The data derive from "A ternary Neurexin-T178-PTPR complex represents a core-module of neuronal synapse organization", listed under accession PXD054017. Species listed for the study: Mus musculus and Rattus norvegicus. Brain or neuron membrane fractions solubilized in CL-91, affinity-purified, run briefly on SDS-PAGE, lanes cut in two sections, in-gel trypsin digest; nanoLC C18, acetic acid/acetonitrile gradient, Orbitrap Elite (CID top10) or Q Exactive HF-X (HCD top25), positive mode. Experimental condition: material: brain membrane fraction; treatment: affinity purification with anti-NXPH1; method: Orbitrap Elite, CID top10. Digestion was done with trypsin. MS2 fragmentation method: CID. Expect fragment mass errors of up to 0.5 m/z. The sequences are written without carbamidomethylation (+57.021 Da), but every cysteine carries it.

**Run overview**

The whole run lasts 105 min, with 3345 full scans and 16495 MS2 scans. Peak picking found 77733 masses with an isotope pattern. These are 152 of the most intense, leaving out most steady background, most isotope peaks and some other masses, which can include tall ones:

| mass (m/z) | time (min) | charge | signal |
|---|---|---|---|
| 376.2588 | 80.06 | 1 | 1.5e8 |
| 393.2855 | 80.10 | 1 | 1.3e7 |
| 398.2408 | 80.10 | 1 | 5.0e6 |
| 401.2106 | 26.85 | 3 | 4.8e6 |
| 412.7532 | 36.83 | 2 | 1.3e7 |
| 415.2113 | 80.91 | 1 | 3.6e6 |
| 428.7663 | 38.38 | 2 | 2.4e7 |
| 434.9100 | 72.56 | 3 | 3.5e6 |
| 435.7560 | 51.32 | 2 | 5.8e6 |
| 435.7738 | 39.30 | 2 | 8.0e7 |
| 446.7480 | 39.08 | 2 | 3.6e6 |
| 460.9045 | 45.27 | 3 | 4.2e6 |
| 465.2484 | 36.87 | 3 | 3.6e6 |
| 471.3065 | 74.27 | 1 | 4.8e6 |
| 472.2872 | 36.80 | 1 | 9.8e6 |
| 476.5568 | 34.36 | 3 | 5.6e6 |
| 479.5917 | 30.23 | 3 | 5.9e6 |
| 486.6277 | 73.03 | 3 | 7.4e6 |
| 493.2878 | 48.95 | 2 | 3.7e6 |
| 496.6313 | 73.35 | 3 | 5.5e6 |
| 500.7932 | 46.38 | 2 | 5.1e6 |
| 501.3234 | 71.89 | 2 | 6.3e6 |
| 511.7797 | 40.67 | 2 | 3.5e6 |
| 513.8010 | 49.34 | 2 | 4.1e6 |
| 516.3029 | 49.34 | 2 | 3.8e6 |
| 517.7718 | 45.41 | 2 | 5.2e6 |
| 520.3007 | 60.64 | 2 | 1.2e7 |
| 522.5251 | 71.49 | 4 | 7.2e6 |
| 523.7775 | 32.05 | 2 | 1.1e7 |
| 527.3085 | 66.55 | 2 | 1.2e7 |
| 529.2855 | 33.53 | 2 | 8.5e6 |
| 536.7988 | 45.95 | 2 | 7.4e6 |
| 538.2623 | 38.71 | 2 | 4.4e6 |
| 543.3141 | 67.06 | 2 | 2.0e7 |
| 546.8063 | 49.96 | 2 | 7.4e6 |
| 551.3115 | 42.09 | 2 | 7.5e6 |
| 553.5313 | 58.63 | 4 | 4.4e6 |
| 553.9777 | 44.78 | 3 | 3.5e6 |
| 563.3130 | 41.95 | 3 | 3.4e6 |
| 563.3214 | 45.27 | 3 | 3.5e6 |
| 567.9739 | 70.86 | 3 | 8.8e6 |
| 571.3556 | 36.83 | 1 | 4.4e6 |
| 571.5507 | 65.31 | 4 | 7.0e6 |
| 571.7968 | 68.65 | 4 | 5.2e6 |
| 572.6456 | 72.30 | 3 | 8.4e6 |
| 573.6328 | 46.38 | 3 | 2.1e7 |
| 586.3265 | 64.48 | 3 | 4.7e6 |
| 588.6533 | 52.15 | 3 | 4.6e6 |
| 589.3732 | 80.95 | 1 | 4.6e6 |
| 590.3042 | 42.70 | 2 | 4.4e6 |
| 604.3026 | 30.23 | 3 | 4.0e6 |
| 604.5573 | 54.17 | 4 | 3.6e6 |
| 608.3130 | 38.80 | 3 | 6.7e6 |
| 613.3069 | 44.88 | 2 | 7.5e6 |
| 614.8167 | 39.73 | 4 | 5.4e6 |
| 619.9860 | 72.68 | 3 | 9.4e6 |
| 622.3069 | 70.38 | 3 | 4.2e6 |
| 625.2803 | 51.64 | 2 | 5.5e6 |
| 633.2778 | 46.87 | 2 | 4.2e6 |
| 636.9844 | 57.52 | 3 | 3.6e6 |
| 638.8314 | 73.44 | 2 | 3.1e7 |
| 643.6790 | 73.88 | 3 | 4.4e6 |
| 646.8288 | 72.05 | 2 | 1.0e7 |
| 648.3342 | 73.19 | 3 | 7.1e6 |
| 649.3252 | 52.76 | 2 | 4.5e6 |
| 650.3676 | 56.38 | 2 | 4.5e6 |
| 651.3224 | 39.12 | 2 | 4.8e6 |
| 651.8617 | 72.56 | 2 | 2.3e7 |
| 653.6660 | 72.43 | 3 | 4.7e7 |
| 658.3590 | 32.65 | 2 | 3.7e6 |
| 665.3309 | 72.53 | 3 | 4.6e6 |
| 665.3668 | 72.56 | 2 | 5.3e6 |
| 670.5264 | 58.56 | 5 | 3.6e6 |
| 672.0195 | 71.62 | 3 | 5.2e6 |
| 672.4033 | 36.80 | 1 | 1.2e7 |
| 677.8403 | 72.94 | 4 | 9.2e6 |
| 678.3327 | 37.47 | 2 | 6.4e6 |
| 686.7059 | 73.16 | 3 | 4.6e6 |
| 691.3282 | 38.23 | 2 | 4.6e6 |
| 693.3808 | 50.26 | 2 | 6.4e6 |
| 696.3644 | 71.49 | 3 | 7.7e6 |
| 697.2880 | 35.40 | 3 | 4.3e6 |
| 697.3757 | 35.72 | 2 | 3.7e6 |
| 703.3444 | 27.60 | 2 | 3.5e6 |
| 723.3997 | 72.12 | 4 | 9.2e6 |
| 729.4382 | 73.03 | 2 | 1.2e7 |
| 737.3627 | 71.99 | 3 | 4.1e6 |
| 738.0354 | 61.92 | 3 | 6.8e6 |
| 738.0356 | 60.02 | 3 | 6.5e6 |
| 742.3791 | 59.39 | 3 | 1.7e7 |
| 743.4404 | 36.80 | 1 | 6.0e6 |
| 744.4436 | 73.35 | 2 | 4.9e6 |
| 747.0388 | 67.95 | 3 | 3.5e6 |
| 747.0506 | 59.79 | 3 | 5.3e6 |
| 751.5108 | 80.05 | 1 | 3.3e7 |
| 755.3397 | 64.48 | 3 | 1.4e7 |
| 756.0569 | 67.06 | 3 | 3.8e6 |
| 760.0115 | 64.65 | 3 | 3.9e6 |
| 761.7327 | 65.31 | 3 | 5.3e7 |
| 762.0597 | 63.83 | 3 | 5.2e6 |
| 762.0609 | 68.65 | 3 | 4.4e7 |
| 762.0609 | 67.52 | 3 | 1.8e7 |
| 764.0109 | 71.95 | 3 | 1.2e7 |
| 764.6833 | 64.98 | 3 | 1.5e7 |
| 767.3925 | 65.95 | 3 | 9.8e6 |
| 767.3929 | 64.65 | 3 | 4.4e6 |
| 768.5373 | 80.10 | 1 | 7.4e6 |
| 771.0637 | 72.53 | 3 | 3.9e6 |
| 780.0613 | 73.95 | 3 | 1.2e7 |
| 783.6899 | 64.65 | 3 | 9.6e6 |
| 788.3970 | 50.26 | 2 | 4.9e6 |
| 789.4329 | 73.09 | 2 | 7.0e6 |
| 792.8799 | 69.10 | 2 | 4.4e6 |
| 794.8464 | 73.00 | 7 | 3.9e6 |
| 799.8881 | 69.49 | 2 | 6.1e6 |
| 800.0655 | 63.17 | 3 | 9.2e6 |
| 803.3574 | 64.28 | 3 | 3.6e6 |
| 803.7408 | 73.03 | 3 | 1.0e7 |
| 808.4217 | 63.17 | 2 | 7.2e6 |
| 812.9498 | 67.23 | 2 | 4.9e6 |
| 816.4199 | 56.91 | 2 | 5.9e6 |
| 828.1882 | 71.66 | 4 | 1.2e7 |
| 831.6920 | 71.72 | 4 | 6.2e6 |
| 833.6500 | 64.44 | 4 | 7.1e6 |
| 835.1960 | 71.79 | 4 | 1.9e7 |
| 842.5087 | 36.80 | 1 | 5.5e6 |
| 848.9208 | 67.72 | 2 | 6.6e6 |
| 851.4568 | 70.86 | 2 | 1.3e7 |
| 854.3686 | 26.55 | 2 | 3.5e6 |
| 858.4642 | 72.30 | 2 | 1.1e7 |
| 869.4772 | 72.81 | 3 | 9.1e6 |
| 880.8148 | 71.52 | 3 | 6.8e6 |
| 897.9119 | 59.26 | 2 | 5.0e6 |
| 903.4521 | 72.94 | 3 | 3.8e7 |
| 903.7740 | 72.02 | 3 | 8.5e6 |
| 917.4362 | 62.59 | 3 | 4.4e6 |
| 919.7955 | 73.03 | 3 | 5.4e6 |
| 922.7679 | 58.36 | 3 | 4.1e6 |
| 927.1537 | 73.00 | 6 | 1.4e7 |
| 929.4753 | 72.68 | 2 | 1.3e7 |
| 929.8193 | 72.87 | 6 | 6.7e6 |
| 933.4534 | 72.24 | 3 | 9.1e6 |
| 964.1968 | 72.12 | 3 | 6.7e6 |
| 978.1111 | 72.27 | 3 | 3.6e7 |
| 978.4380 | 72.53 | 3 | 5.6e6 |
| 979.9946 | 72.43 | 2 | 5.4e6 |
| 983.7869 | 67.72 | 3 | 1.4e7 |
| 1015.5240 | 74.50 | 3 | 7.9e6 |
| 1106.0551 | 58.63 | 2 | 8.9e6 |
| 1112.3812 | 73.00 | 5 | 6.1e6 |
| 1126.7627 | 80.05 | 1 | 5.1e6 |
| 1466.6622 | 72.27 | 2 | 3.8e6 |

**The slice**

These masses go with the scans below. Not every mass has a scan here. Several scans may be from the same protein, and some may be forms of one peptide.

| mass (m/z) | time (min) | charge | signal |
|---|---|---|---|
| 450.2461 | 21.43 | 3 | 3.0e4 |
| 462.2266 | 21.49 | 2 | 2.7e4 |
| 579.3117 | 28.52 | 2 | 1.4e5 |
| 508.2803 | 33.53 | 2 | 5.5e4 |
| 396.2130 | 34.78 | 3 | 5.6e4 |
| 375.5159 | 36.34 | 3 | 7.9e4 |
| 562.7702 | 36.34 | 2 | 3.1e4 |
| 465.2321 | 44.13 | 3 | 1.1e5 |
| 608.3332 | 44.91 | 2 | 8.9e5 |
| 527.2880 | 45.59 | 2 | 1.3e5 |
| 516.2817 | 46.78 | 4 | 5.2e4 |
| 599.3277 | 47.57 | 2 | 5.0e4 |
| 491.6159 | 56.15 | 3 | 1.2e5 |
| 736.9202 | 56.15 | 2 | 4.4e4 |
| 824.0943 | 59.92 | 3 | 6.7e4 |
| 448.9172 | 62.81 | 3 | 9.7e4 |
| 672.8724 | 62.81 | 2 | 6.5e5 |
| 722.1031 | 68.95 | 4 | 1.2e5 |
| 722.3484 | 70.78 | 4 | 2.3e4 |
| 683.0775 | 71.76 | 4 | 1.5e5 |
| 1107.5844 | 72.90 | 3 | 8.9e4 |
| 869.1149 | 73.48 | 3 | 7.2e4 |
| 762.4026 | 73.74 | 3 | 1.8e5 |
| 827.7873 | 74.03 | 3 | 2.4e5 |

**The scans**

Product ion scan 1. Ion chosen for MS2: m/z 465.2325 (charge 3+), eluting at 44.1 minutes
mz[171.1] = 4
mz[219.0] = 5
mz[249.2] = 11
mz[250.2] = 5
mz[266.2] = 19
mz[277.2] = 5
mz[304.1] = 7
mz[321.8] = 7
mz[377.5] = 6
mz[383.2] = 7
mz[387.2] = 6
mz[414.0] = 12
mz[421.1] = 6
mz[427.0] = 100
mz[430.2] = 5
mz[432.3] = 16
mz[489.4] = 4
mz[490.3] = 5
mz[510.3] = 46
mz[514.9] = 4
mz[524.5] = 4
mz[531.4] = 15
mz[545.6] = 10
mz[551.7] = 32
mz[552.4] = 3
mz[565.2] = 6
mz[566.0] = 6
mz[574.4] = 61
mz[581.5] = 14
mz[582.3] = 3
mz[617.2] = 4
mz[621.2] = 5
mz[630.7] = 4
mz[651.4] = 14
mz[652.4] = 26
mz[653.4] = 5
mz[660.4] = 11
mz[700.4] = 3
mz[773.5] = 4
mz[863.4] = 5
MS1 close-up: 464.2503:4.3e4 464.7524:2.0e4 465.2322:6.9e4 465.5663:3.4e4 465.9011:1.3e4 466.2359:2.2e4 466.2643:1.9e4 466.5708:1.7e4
Marked peaks: 219.0 [a2]; 266.2 [y4++]; 304.1 [y2]; 387.2 [y6++]; 427.0 [y10+++]; 432.3 [y3]; 490.3 [b4]; 510.3 [y8++]; 531.4 [y4]; 545.6 [b9++]; 574.4 [y9++]; 621.2 [b5]; 660.4 [y5]; 773.5 [y6]; 863.4 [b7]
What it could be: {"DMKDMLEVKER": "99%"}
Protein: ERC protein 2 (Erc2, Q6PH08)

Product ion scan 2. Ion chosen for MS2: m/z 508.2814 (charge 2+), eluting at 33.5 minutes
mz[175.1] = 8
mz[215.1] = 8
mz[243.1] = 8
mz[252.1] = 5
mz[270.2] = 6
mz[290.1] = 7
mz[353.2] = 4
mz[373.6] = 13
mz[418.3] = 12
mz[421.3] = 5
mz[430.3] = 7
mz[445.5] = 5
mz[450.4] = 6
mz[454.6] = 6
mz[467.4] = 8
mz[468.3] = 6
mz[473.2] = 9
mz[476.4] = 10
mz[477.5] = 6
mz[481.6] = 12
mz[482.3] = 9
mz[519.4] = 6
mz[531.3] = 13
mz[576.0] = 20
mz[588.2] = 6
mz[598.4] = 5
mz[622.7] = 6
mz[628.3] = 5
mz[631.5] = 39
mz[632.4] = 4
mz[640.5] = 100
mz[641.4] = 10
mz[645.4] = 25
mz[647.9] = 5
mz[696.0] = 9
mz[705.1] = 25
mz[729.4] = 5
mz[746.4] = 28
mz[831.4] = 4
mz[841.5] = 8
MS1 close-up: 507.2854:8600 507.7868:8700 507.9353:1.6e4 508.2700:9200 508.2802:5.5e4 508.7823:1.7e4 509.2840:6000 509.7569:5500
Marked peaks: 175.1 [y1]; 252.1 [b2-H2O]; 270.2 [b2]; 290.1 [y2]; 353.2 [b3-H2O]; 373.6 [y6++]; 418.3 [y3]; 430.3 [y7++]; 467.4 [b4-H2O]; 531.3 [y4]; 598.4 [b5]; 628.3 [y5-NH3]; 645.4 [y5]; 729.4 [y6-NH3]; 746.4 [y6]; 841.5 [b7]
What it could be: {"[Formyl]-QLTNLKDR": "90%"}
Protein: ERC protein 2 (Erc2, Q6PH08)

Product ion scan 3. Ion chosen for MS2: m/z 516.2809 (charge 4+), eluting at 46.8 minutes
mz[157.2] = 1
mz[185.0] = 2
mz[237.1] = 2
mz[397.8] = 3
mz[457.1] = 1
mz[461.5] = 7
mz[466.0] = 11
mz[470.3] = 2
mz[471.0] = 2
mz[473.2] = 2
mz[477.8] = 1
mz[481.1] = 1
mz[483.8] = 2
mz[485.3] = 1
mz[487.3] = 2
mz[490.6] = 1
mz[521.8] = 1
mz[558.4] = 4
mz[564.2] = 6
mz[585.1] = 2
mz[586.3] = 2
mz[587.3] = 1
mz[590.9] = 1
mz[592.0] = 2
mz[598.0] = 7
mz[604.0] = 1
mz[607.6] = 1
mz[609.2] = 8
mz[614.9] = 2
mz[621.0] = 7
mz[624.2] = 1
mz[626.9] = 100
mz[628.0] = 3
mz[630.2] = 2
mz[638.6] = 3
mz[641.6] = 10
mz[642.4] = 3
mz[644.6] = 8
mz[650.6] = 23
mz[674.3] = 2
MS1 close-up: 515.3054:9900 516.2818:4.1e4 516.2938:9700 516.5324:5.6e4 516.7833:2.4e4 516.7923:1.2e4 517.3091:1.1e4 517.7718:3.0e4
Marked peaks: 397.8 [y7++]; 473.2 [y4]; 586.3 [y5]; 587.3 [y5 isotope]; 650.6 [y18+++]
What it could be: {"LAST[Dehydrated]QQSLAEKEAHLANLR": "30%", "LAS[Dehydrated]TQQSLAEKEAHLANLR": "20%", "LASTQQS[Dehydrated]LAEKEAHLANLR": "20%", "LASTQQSLAE[Dehydrated]KEAHLANLR": "10%"}
Too few site-determining ions to place the modification firmly.
Protein: ERC protein 2 (Erc2, Q6PH08), if the peptide is right

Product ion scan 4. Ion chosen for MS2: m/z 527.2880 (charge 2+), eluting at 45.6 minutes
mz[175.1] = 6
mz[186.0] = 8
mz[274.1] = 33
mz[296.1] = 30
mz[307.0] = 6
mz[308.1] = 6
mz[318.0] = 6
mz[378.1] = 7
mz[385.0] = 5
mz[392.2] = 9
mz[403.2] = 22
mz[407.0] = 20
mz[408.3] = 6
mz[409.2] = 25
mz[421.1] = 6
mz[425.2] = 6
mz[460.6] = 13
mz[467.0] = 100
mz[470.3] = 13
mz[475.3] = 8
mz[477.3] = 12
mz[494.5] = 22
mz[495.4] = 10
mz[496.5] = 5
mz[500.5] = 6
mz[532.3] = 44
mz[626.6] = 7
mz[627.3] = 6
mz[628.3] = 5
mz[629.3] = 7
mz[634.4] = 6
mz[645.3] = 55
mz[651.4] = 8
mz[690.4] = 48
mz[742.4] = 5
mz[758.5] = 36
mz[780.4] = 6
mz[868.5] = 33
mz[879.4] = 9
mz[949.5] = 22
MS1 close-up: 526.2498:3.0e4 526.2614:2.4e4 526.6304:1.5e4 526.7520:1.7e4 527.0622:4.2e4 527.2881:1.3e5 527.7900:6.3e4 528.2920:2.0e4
Marked peaks: none
What it could be: not identified

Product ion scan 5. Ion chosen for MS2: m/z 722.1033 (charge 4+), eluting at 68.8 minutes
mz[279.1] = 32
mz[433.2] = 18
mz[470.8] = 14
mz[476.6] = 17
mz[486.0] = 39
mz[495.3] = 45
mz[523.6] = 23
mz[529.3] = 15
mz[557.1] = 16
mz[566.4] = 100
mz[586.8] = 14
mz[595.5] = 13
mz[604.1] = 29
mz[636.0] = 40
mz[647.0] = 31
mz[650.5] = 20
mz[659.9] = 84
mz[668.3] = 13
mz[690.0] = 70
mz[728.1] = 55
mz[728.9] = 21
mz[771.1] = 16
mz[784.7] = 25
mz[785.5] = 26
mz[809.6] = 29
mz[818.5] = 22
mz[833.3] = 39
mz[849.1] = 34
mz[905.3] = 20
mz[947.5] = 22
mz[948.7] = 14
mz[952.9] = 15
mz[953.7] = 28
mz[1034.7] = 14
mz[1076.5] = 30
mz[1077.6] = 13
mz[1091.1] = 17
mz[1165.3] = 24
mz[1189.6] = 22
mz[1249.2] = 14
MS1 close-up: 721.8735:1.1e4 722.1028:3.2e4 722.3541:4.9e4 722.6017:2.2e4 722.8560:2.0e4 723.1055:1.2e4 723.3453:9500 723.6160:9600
Marked peaks: 279.1 [b4++]; 486.0 [b12+++]; 495.3 [b8++]; 523.6 [y13+++ or b13+++]; 529.3 [a4]; 566.4 [b14+++ or y14+++]; 604.1 [b15+++]; 647.0 [b16+++]; 659.9 [b11++]; 690.0 [b17+++]; 728.1 [b12++ or b18+++]; 784.7 [y13++ or b13++]; 809.6 [b20+++ or y21-H2O+++]; 818.5 [y7]; 833.3 [b21+++]; 849.1 [b14++]; 905.3 [b15++]; 947.5 [y8]; 1034.7 [b17++]; 1076.5 [y9]; 1077.6 [y9 isotope]; 1091.1 [b18++]; 1165.3 [y20++]; 1189.6 [y10]; 1249.2 [b21++]
What it could be: {"RREDSMVDNSQHLQIEELMNALEK": "99%"}
Protein: ERC protein 2 (Erc2, Q6PH08)

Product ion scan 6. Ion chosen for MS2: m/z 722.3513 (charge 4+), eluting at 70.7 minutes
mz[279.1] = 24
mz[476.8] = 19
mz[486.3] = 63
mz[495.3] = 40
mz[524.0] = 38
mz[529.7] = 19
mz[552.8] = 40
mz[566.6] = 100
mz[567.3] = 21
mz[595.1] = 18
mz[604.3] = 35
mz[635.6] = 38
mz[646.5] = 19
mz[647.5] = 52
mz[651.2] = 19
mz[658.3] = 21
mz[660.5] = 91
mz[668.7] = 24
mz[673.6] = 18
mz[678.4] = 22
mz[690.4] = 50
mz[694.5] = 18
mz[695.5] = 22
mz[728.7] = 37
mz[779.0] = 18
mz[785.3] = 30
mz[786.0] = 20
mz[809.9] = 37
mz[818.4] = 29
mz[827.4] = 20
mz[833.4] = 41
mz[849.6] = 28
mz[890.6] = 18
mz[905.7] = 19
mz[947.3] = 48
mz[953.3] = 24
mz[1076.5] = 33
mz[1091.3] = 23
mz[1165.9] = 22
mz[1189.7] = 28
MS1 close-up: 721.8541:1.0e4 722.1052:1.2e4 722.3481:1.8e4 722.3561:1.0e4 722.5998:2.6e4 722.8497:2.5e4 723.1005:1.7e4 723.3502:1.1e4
Compared with scan 5, the neutral mass is about 0.99 Da heavier. Recurring here: that scan's b15+++, b17+++, b18++, b21+++, y7, y8, y9 and y10.
Marked peaks: 279.1 [b4++]; 495.3 [b8++]; 552.8 [b9++]; 604.3 [b15+++]; 647.5 [b16+++]; 660.5 [b11++]; 690.4 [b17+++]; 728.7 [b12++]; 785.3 [b13++]; 818.4 [y7]; 833.4 [b21+++]; 849.6 [b14++]; 947.3 [y8]; 1076.5 [y9]; 1091.3 [b18++]; 1165.9 [y20++]; 1189.7 [y10]
What it could be: {"RREDSMVDN[Deamidated]SQHLQIEELMNALEK": "90%"}
Protein: ERC protein 2 (Erc2, Q6PH08)

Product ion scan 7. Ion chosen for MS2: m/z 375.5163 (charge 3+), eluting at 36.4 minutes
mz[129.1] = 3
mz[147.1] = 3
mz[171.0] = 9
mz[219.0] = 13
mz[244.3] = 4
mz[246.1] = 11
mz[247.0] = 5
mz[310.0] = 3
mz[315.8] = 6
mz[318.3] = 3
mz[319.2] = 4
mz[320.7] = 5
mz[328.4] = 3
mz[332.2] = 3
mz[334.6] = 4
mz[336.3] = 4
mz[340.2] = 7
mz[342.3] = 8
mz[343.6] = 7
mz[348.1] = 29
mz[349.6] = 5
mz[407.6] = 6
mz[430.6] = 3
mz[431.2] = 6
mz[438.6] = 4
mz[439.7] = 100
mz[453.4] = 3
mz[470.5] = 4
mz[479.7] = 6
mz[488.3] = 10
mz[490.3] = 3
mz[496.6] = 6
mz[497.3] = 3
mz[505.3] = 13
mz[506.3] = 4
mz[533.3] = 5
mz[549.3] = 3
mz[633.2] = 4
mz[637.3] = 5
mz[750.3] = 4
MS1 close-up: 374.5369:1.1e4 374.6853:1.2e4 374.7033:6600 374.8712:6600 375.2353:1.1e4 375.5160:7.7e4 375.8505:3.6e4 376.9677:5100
Marked peaks: 129.1 [y1-H2O]; 147.1 [y1]; 219.0 [a2]; 246.1 [y2]; 318.3 [y5++]; 319.2 [b5++]; 439.7 [y7++]; 488.3 [y4]; 505.3 [y8++]; 637.3 [b5]
What it could be: {"DMKDM[Oxidation]LEVK": "98%"}
Protein: ERC protein 2 (Erc2, Q6PH08)

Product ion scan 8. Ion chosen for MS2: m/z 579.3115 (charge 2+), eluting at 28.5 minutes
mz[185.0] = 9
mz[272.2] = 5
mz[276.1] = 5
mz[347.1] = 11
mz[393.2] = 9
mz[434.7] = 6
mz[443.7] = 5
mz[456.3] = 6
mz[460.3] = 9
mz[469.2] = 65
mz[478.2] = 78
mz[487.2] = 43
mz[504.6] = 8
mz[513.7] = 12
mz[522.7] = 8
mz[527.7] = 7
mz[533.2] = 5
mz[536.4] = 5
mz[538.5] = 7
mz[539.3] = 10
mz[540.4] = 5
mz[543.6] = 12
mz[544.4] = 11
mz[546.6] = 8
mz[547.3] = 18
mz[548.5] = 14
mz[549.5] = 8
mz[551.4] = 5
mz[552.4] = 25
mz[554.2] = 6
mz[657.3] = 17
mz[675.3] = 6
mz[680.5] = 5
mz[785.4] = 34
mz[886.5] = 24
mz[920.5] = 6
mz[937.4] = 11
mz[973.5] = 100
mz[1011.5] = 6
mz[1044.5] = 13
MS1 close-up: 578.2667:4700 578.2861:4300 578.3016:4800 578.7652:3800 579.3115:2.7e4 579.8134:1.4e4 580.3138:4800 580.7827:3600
Marked peaks: 185.0 [b2]; 272.2 [b3]; 276.1 [y2]; 347.1 [y3]; 393.2 [y7-H2O++]; 434.7 [y8-H2O++]; 443.7 [y8++]; 460.3 [y4]; 478.2 [y9-H2O++]; 487.2 [y9++]; 513.7 [y10-H2O++]; 522.7 [y10++]; 547.3 [y5]; 657.3 [y6-H2O]; 675.3 [y6]; 680.5 [b7-H2O]; 886.5 [y8]; 973.5 [y9]; 1011.5 [b10]; 1044.5 [y10]
What it could be: {"LAST[Dehydrated]QQSLAEK": "30%", "LASTQQS[Dehydrated]LAEK": "20%"}
Too few site-determining ions to place the modification firmly.
Protein: ERC protein 2 (Erc2, Q6PH08), if the peptide is right

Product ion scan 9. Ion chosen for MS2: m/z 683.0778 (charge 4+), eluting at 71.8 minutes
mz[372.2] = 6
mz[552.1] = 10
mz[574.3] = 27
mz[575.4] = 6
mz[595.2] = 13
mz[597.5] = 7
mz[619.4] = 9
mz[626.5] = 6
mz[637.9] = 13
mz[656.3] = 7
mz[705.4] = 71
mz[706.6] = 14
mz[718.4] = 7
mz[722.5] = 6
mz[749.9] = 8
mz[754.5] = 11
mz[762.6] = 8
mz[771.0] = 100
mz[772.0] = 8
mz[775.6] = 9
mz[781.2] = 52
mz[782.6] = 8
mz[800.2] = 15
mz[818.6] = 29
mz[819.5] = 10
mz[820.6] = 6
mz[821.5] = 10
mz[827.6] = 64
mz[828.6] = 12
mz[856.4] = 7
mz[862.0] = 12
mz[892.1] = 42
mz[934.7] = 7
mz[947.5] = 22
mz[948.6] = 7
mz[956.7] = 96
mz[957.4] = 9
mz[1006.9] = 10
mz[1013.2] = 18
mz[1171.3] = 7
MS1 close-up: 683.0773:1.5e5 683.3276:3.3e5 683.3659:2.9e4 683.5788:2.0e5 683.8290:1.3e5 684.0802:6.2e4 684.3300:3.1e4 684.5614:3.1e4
Relative to scan 5, the neutral mass is about 156.10 Da lighter. Recurring here: that scan's y7. Shifted by that mass, divided by the ion's charge: scan 5's b14++ to 771.0 (b13++ here), b15++ to 827.6 (b14++ here), b15+++ to 552.1 (b14+++ here), b17++ to 956.7 (b16++ here), b18++ to 1013.2 (b17++ here).
Marked peaks: 372.2 [y3-NH3]; 552.1 [b14+++]; 574.3 [y5]; 575.4 [y5 isotope]; 595.2 [y15+++ or b15+++]; 619.4 [b5]; 705.4 [y6]; 718.4 [b6]; 771.0 [b13++]; 781.2 [b20+++]; 818.6 [y7]; 819.5 [y7 isotope]; 827.6 [b14++]; 862.0 [b22+++]; 892.1 [y15++ or b15++]; 947.5 [y8 or b8]; 956.7 [b16++]; 1006.9 [y17++]; 1013.2 [b17++]; 1171.3 [b20++]
What it could be: {"REDSMVDNSQHLQIEELMNALEK": "99%"}
Protein: ERC protein 2 (Erc2, Q6PH08)

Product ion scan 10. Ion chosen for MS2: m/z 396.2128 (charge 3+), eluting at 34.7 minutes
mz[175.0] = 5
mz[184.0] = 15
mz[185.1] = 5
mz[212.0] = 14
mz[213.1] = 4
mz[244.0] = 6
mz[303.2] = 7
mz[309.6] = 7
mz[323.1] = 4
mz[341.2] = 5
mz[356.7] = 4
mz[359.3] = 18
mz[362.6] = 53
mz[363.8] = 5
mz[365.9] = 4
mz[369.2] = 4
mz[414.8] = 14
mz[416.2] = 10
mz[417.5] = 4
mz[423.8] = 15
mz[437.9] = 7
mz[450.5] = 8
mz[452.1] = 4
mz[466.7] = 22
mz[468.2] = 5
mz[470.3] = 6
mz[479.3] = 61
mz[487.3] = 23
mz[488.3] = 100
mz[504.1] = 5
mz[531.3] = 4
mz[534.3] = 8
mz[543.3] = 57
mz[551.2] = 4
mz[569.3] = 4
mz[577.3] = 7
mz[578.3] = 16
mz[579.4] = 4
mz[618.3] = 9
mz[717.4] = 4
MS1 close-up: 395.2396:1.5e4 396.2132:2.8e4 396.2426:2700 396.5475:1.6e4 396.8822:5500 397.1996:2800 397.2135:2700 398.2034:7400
Marked peaks: none
What it could be: unknown

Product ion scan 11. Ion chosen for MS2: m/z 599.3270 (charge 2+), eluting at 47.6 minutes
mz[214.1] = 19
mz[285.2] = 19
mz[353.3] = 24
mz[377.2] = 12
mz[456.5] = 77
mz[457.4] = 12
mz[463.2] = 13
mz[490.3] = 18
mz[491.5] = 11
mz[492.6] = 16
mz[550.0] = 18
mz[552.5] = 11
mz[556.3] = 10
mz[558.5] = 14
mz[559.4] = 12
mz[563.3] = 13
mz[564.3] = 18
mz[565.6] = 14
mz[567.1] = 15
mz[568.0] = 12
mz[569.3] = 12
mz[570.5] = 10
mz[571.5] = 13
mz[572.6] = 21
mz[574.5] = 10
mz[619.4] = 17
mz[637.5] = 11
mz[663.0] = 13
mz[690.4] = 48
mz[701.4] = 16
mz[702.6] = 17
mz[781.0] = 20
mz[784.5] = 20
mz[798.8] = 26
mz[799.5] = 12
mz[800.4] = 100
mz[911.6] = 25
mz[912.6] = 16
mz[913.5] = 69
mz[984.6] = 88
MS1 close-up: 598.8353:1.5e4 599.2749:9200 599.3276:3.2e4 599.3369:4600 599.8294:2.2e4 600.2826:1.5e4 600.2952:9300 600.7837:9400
Marked peaks: none
What it could be: no confident match

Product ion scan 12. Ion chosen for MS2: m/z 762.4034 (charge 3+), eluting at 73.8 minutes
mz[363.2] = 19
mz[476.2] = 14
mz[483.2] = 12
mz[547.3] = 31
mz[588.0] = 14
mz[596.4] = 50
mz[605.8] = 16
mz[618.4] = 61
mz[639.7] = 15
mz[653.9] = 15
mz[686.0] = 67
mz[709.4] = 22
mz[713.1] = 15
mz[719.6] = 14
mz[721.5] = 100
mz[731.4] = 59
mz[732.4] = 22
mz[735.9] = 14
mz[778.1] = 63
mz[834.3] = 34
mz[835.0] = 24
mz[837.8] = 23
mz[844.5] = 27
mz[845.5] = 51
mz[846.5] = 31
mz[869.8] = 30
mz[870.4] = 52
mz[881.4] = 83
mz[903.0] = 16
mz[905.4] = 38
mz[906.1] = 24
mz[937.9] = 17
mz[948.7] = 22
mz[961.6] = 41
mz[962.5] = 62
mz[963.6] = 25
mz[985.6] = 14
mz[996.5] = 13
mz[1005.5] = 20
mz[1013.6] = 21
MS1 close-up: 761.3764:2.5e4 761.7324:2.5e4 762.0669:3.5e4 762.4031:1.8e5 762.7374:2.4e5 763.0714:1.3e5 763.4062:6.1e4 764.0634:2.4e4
Marked peaks: 363.2 [y3]; 476.2 [y4]; 483.2 [b4]; 547.3 [y5]; 596.4 [b5]; 618.4 [y6]; 686.0 [b11++]; 709.4 [b6]; 721.5 [b12++]; 731.4 [y7]; 732.4 [y7 isotope]; 778.1 [b13++]; 834.3 [b14++]; 844.5 [y8]; 845.5 [y15++]; 870.4 [b15++]; 905.4 [b16++]; 996.5 [b18-H2O++]; 1005.5 [b18++]
What it could be: {"[Gln->pyro-Glu]-QLEEILEM[Oxidation]KQEALLAAISEK": "99%"}
Protein: ERC protein 2 (Erc2, Q6PH08)

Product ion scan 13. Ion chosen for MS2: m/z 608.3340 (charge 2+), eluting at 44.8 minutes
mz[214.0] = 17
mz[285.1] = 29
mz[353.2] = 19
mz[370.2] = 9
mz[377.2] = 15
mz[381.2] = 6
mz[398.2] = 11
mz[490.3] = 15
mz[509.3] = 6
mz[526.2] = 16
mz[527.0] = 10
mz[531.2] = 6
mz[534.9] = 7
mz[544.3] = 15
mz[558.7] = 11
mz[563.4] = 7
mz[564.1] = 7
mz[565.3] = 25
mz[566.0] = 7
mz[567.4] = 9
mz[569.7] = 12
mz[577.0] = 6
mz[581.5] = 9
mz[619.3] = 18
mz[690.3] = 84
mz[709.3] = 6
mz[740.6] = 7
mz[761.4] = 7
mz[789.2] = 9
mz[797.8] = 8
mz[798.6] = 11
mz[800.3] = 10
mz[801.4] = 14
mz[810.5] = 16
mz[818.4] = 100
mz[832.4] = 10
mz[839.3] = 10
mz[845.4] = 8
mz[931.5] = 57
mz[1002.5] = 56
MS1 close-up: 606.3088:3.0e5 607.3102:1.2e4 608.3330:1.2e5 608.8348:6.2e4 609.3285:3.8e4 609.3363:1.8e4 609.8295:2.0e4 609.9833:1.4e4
Marked peaks: 214.0 [b2]; 285.1 [b3]; 370.2 [a4]; 377.2 [y3]; 381.2 [b4-NH3]; 398.2 [b4]; 490.3 [y4]; 509.3 [b5-NH3]; 526.2 [b5]; 558.7 [y10++]; 619.3 [y5]; 690.3 [y6]; 709.3 [b7-NH3]; 800.3 [y7-H2O]; 801.4 [y7-NH3]; 818.4 [y7]; 839.3 [b8]; 931.5 [y8]; 1002.5 [y9]
What it could be: {"VNALQAELTEK": "99%"}
Protein: ERC protein 2 (Erc2, Q6PH08)

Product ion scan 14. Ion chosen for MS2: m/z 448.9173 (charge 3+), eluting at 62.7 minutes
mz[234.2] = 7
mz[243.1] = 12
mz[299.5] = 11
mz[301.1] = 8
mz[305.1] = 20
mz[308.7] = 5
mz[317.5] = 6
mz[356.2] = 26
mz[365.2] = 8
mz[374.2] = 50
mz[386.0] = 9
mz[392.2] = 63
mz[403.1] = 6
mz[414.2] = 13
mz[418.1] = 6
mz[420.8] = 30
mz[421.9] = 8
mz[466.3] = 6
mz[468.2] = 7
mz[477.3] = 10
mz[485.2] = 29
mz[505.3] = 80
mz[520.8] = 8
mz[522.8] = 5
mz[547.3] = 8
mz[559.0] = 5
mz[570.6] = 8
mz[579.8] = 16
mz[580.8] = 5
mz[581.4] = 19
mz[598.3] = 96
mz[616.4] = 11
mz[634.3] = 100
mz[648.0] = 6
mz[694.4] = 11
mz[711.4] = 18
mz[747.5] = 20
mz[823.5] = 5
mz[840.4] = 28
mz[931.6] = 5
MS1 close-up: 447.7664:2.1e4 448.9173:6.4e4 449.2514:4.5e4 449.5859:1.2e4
Marked peaks: 234.2 [y2]; 243.1 [b5++]; 299.5 [b6++]; 301.1 [b3]; 305.1 [y3]; 308.7 [y6-H2O++]; 317.5 [y6++]; 356.2 [b7++]; 365.2 [y7-H2O++]; 374.2 [y7++]; 392.2 [y4]; 414.2 [b4]; 420.8 [b8++]; 466.3 [y9++]; 477.3 [b9++]; 485.2 [b5]; 505.3 [y5]; 520.8 [b10++]; 522.8 [y10++]; 547.3 [b11-H2O++]; 579.8 [y11++]; 598.3 [b6]; 616.4 [y6-H2O]; 634.3 [y6]; 694.4 [b7-NH3]; 711.4 [b7]; 747.5 [y7]; 823.5 [b8-NH3]; 840.4 [b8]; 931.6 [y9]
What it could be: {"DANIALLELSASK": "99%"}
Protein: ERC protein 2 (Erc2, Q6PH08)

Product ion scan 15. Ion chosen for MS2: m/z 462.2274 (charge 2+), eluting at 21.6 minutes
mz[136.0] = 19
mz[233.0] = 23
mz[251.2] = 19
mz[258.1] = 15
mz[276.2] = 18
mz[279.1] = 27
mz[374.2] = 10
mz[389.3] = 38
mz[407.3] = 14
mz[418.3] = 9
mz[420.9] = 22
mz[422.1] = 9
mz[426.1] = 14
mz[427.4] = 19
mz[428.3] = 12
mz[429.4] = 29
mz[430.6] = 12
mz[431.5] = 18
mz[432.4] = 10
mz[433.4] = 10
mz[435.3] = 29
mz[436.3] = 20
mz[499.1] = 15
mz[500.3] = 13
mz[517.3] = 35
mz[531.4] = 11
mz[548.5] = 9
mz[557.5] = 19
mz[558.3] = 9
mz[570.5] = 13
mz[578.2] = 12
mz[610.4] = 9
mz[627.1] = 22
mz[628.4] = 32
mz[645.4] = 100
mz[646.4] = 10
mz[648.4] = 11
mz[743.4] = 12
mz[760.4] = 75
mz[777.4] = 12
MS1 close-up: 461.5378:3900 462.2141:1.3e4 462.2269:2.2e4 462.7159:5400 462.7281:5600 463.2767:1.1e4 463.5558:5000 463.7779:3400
Marked peaks: 251.2 [a2]; 258.1 [y2-H2O]; 276.2 [y2]; 279.1 [b2]; 389.3 [y3]; 407.3 [b3]; 517.3 [y4]; 645.4 [y5]; 646.4 [y5 isotope]; 648.4 [b5]; 743.4 [y6-NH3]; 760.4 [y6]; 777.4 [b6]
What it could be: {"YN[Deamidated]QQLEK": "99%"}
Protein: ERC protein 2 (Erc2, Q6PH08)

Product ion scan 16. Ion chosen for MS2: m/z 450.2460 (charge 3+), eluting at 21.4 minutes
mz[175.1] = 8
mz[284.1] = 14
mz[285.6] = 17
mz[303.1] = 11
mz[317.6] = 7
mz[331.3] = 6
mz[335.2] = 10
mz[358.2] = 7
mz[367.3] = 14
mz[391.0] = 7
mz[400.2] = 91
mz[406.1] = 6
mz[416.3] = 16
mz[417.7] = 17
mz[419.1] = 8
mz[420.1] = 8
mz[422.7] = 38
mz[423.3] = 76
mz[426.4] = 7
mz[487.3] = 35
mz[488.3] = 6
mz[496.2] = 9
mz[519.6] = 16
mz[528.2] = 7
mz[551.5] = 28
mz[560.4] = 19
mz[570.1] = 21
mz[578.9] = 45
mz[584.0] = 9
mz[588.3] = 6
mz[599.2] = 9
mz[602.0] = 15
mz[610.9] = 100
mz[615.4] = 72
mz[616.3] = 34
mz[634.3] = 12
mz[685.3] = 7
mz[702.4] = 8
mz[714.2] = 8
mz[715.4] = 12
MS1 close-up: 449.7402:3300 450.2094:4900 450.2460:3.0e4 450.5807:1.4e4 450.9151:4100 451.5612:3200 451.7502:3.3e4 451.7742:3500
Marked peaks: 175.1 [y1]; 303.1 [y2]; 317.6 [y5++]; 331.3 [y8+++]; 367.3 [y6++]; 416.3 [y3]; 422.7 [b7-H2O++ or y7-H2O++]; 487.3 [y4 or b4]; 496.2 [y8++]; 551.5 [y9-H2O++]; 560.4 [y9++]; 578.9 [b10-H2O++]; 599.2 [b5-NH3]; 602.0 [y10-H2O++]; 610.9 [y10++]; 634.3 [y5]; 715.4 [b6]
What it could be: {"KTQEEVM[Oxidation]ALKR": "99%"}
Protein: ERC protein 2 (Erc2, Q6PH08)

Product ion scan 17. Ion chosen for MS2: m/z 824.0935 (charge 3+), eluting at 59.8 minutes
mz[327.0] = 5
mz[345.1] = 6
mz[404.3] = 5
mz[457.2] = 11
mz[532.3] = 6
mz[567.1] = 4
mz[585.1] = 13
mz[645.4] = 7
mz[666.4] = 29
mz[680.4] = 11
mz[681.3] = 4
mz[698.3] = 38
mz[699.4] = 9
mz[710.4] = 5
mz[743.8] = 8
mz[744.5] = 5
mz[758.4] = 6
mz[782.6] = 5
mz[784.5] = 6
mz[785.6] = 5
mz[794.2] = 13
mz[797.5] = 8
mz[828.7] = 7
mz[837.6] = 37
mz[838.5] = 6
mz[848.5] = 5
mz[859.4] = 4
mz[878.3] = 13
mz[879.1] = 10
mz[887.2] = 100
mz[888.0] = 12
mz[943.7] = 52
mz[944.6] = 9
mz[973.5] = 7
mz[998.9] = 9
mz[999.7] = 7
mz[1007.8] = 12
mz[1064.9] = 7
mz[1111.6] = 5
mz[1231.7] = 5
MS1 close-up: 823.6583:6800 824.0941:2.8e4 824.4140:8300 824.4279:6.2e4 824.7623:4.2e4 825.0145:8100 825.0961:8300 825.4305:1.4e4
Marked peaks: 404.3 [y3]; 457.2 [b4]; 532.3 [y4]; 585.1 [b5]; 645.4 [y5]; 666.4 [y17-H2O+++ or y17-NH3+++]; 680.4 [y11++ or b6-H2O]; 698.3 [b6]; 699.4 [b6 isotope]; 758.4 [y6]; 794.2 [y13++]; 797.5 [b7]; 837.6 [y14++]; 859.4 [y7]; 878.3 [y15-H2O++]; 887.2 [y15++]; 943.7 [y16++]; 973.5 [y8]; 1007.8 [y17++]; 1111.6 [b10]; 1231.7 [y10]
What it could be: {"[Gln->pyro-Glu]-QETDQLVSNLKEENTLLKQEK": "99%"}
Protein: Unconventional myosin-Va (Myo5a, Q99104)

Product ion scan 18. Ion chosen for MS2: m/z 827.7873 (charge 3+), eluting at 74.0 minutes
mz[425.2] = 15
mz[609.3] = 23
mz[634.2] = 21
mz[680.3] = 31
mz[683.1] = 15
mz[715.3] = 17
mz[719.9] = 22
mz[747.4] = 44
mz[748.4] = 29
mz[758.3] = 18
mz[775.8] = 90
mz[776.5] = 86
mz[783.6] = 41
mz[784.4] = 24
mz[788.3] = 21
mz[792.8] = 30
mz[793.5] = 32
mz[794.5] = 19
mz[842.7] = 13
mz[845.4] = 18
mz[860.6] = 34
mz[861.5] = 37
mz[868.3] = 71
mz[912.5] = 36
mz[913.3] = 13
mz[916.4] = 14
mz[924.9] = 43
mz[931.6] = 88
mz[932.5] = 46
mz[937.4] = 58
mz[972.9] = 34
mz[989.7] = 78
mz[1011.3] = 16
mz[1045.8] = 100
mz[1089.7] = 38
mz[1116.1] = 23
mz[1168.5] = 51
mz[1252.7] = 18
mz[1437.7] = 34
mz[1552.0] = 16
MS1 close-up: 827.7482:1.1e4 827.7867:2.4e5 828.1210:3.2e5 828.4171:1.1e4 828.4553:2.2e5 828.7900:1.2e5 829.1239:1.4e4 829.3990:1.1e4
Compared with scan 14, this peptide measures about 1136.61 Da heavier. The peaks in common include scan 14's y6, y7 and y9. Shifted by that mass, divided by the ion's charge: that scan's b3 to 1437.7 (b14 here), b6++ to 868.3 (b17++ here), b7++ to 924.9 (b18++ here), b9++ to 1045.8 (b20++ here).
Marked peaks: 425.2 [b4]; 609.3 [b6]; 634.2 [y6]; 680.3 [b7]; 719.9 [b14++]; 747.4 [y7]; 775.8 [b15++]; 793.5 [b8]; 794.5 [b8 isotope]; 845.4 [y16++]; 860.6 [y8]; 868.3 [b17++]; 924.9 [b18++]; 931.6 [y9]; 932.5 [y9 isotope]; 937.4 [y18++]; 972.9 [y19++]; 1045.8 [b20++]; 1116.1 [b22-NH3++ or b22-H2O++]; 1168.5 [b23++]; 1252.7 [b12]; 1437.7 [b14]
What it could be: {"[Gln->pyro-Glu]-QEALLAAISEKDANIALLELSASK": "99%"}
Protein: ERC protein 2 (Erc2, Q6PH08)

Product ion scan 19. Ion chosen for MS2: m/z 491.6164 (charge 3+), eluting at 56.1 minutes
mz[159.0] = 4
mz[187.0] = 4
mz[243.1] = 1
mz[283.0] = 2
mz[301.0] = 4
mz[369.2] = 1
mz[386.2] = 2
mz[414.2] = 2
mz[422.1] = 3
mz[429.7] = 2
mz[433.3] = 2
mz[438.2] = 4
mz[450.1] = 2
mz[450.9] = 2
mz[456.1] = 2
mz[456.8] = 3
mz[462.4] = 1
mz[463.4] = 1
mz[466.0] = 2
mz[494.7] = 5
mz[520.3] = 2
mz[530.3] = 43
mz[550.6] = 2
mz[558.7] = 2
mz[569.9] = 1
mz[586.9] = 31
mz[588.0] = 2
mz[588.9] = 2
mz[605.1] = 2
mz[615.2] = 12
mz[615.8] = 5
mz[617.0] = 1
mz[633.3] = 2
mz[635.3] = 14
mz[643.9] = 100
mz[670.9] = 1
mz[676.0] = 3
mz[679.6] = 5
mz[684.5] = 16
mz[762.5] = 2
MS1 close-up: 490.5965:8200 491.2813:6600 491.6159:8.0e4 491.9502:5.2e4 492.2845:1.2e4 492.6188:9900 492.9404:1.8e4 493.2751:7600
Compared with scan 14, the neutral mass is about 128.10 Da heavier. Recurring here: scan 14's b3. Moved by the same mass, divided by the ion's charge: scan 14's y7++ to 438.2 (y8++ here), y9++ to 530.3 (y10++ here), y10++ to 586.9 (y11++ here), y11++ to 643.9 (y12++ here).
Marked peaks: 159.0 [a2]; 187.0 [b2]; 301.0 [b3]; 438.2 [y8++]; 494.7 [y9++]; 530.3 [y10++]; 586.9 [y11++]; 635.3 [y12-NH3++ or y12-H2O++]; 643.9 [y12++]; 679.6 [y13++]
What it could be: {"DANIALLELSASKK": "99%"}
Protein: ERC protein 2 (Erc2, Q6PH08)

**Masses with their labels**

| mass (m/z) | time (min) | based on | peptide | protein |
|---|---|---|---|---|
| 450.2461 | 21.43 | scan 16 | KTQEEVM[Oxidation]ALKR | Erc2 |
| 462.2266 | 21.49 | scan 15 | YN[Deamidated]QQLEK | Erc2 |
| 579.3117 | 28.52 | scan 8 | LAST[Dehydrated]QQSLAEK (only a guess) | Erc2, if the peptide is right |
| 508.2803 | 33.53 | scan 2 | [Formyl]-QLTNLKDR | Erc2 |
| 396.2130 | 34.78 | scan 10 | no label | - |
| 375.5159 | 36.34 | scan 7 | DMKDM[Oxidation]LEVK | Erc2 |
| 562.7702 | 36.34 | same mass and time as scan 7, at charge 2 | DMKDM[Oxidation]LEVK | Erc2 |
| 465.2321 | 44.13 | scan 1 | DMKDMLEVKER | Erc2 |
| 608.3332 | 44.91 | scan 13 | VNALQAELTEK | Erc2 |
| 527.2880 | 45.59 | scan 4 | no label | - |
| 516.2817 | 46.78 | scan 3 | LAST[Dehydrated]QQSLAEKEAHLANLR (only a guess) | Erc2, if the peptide is right |
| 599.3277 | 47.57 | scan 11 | no label | - |
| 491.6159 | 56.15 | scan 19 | DANIALLELSASKK | Erc2 |
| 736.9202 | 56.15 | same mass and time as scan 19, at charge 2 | DANIALLELSASKK | Erc2 |
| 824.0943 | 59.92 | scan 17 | [Gln->pyro-Glu]-QETDQLVSNLKEENTLLKQEK | Myo5a |
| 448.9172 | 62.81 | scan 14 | DANIALLELSASK | Erc2 |
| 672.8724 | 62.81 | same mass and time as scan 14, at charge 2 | DANIALLELSASK | Erc2 |
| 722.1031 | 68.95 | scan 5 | RREDSMVDNSQHLQIEELMNALEK | Erc2 |
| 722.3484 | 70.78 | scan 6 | RREDSMVDN[Deamidated]SQHLQIEELMNALEK | Erc2 |
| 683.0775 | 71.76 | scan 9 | REDSMVDNSQHLQIEELMNALEK | Erc2 |
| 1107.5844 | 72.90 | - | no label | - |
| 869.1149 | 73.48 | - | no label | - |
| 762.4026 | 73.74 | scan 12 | [Gln->pyro-Glu]-QLEEILEM[Oxidation]KQEALLAAISEK | Erc2 |
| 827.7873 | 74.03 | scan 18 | [Gln->pyro-Glu]-QEALLAAISEKDANIALLELSASK | Erc2 |

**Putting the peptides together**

- Scans 1, 2, 5, 6, 7, 9, 12, 13, 14, 15, 16, 18 and 19: 12 peptides of ERC protein 2 (Erc2, Q6PH08). These scans cover residues 529-539, 561-568, 629-639, 770-776, 788-811, 847-880 and 882-892 of its 957 residues. Scans 3 and 8 may belong here too.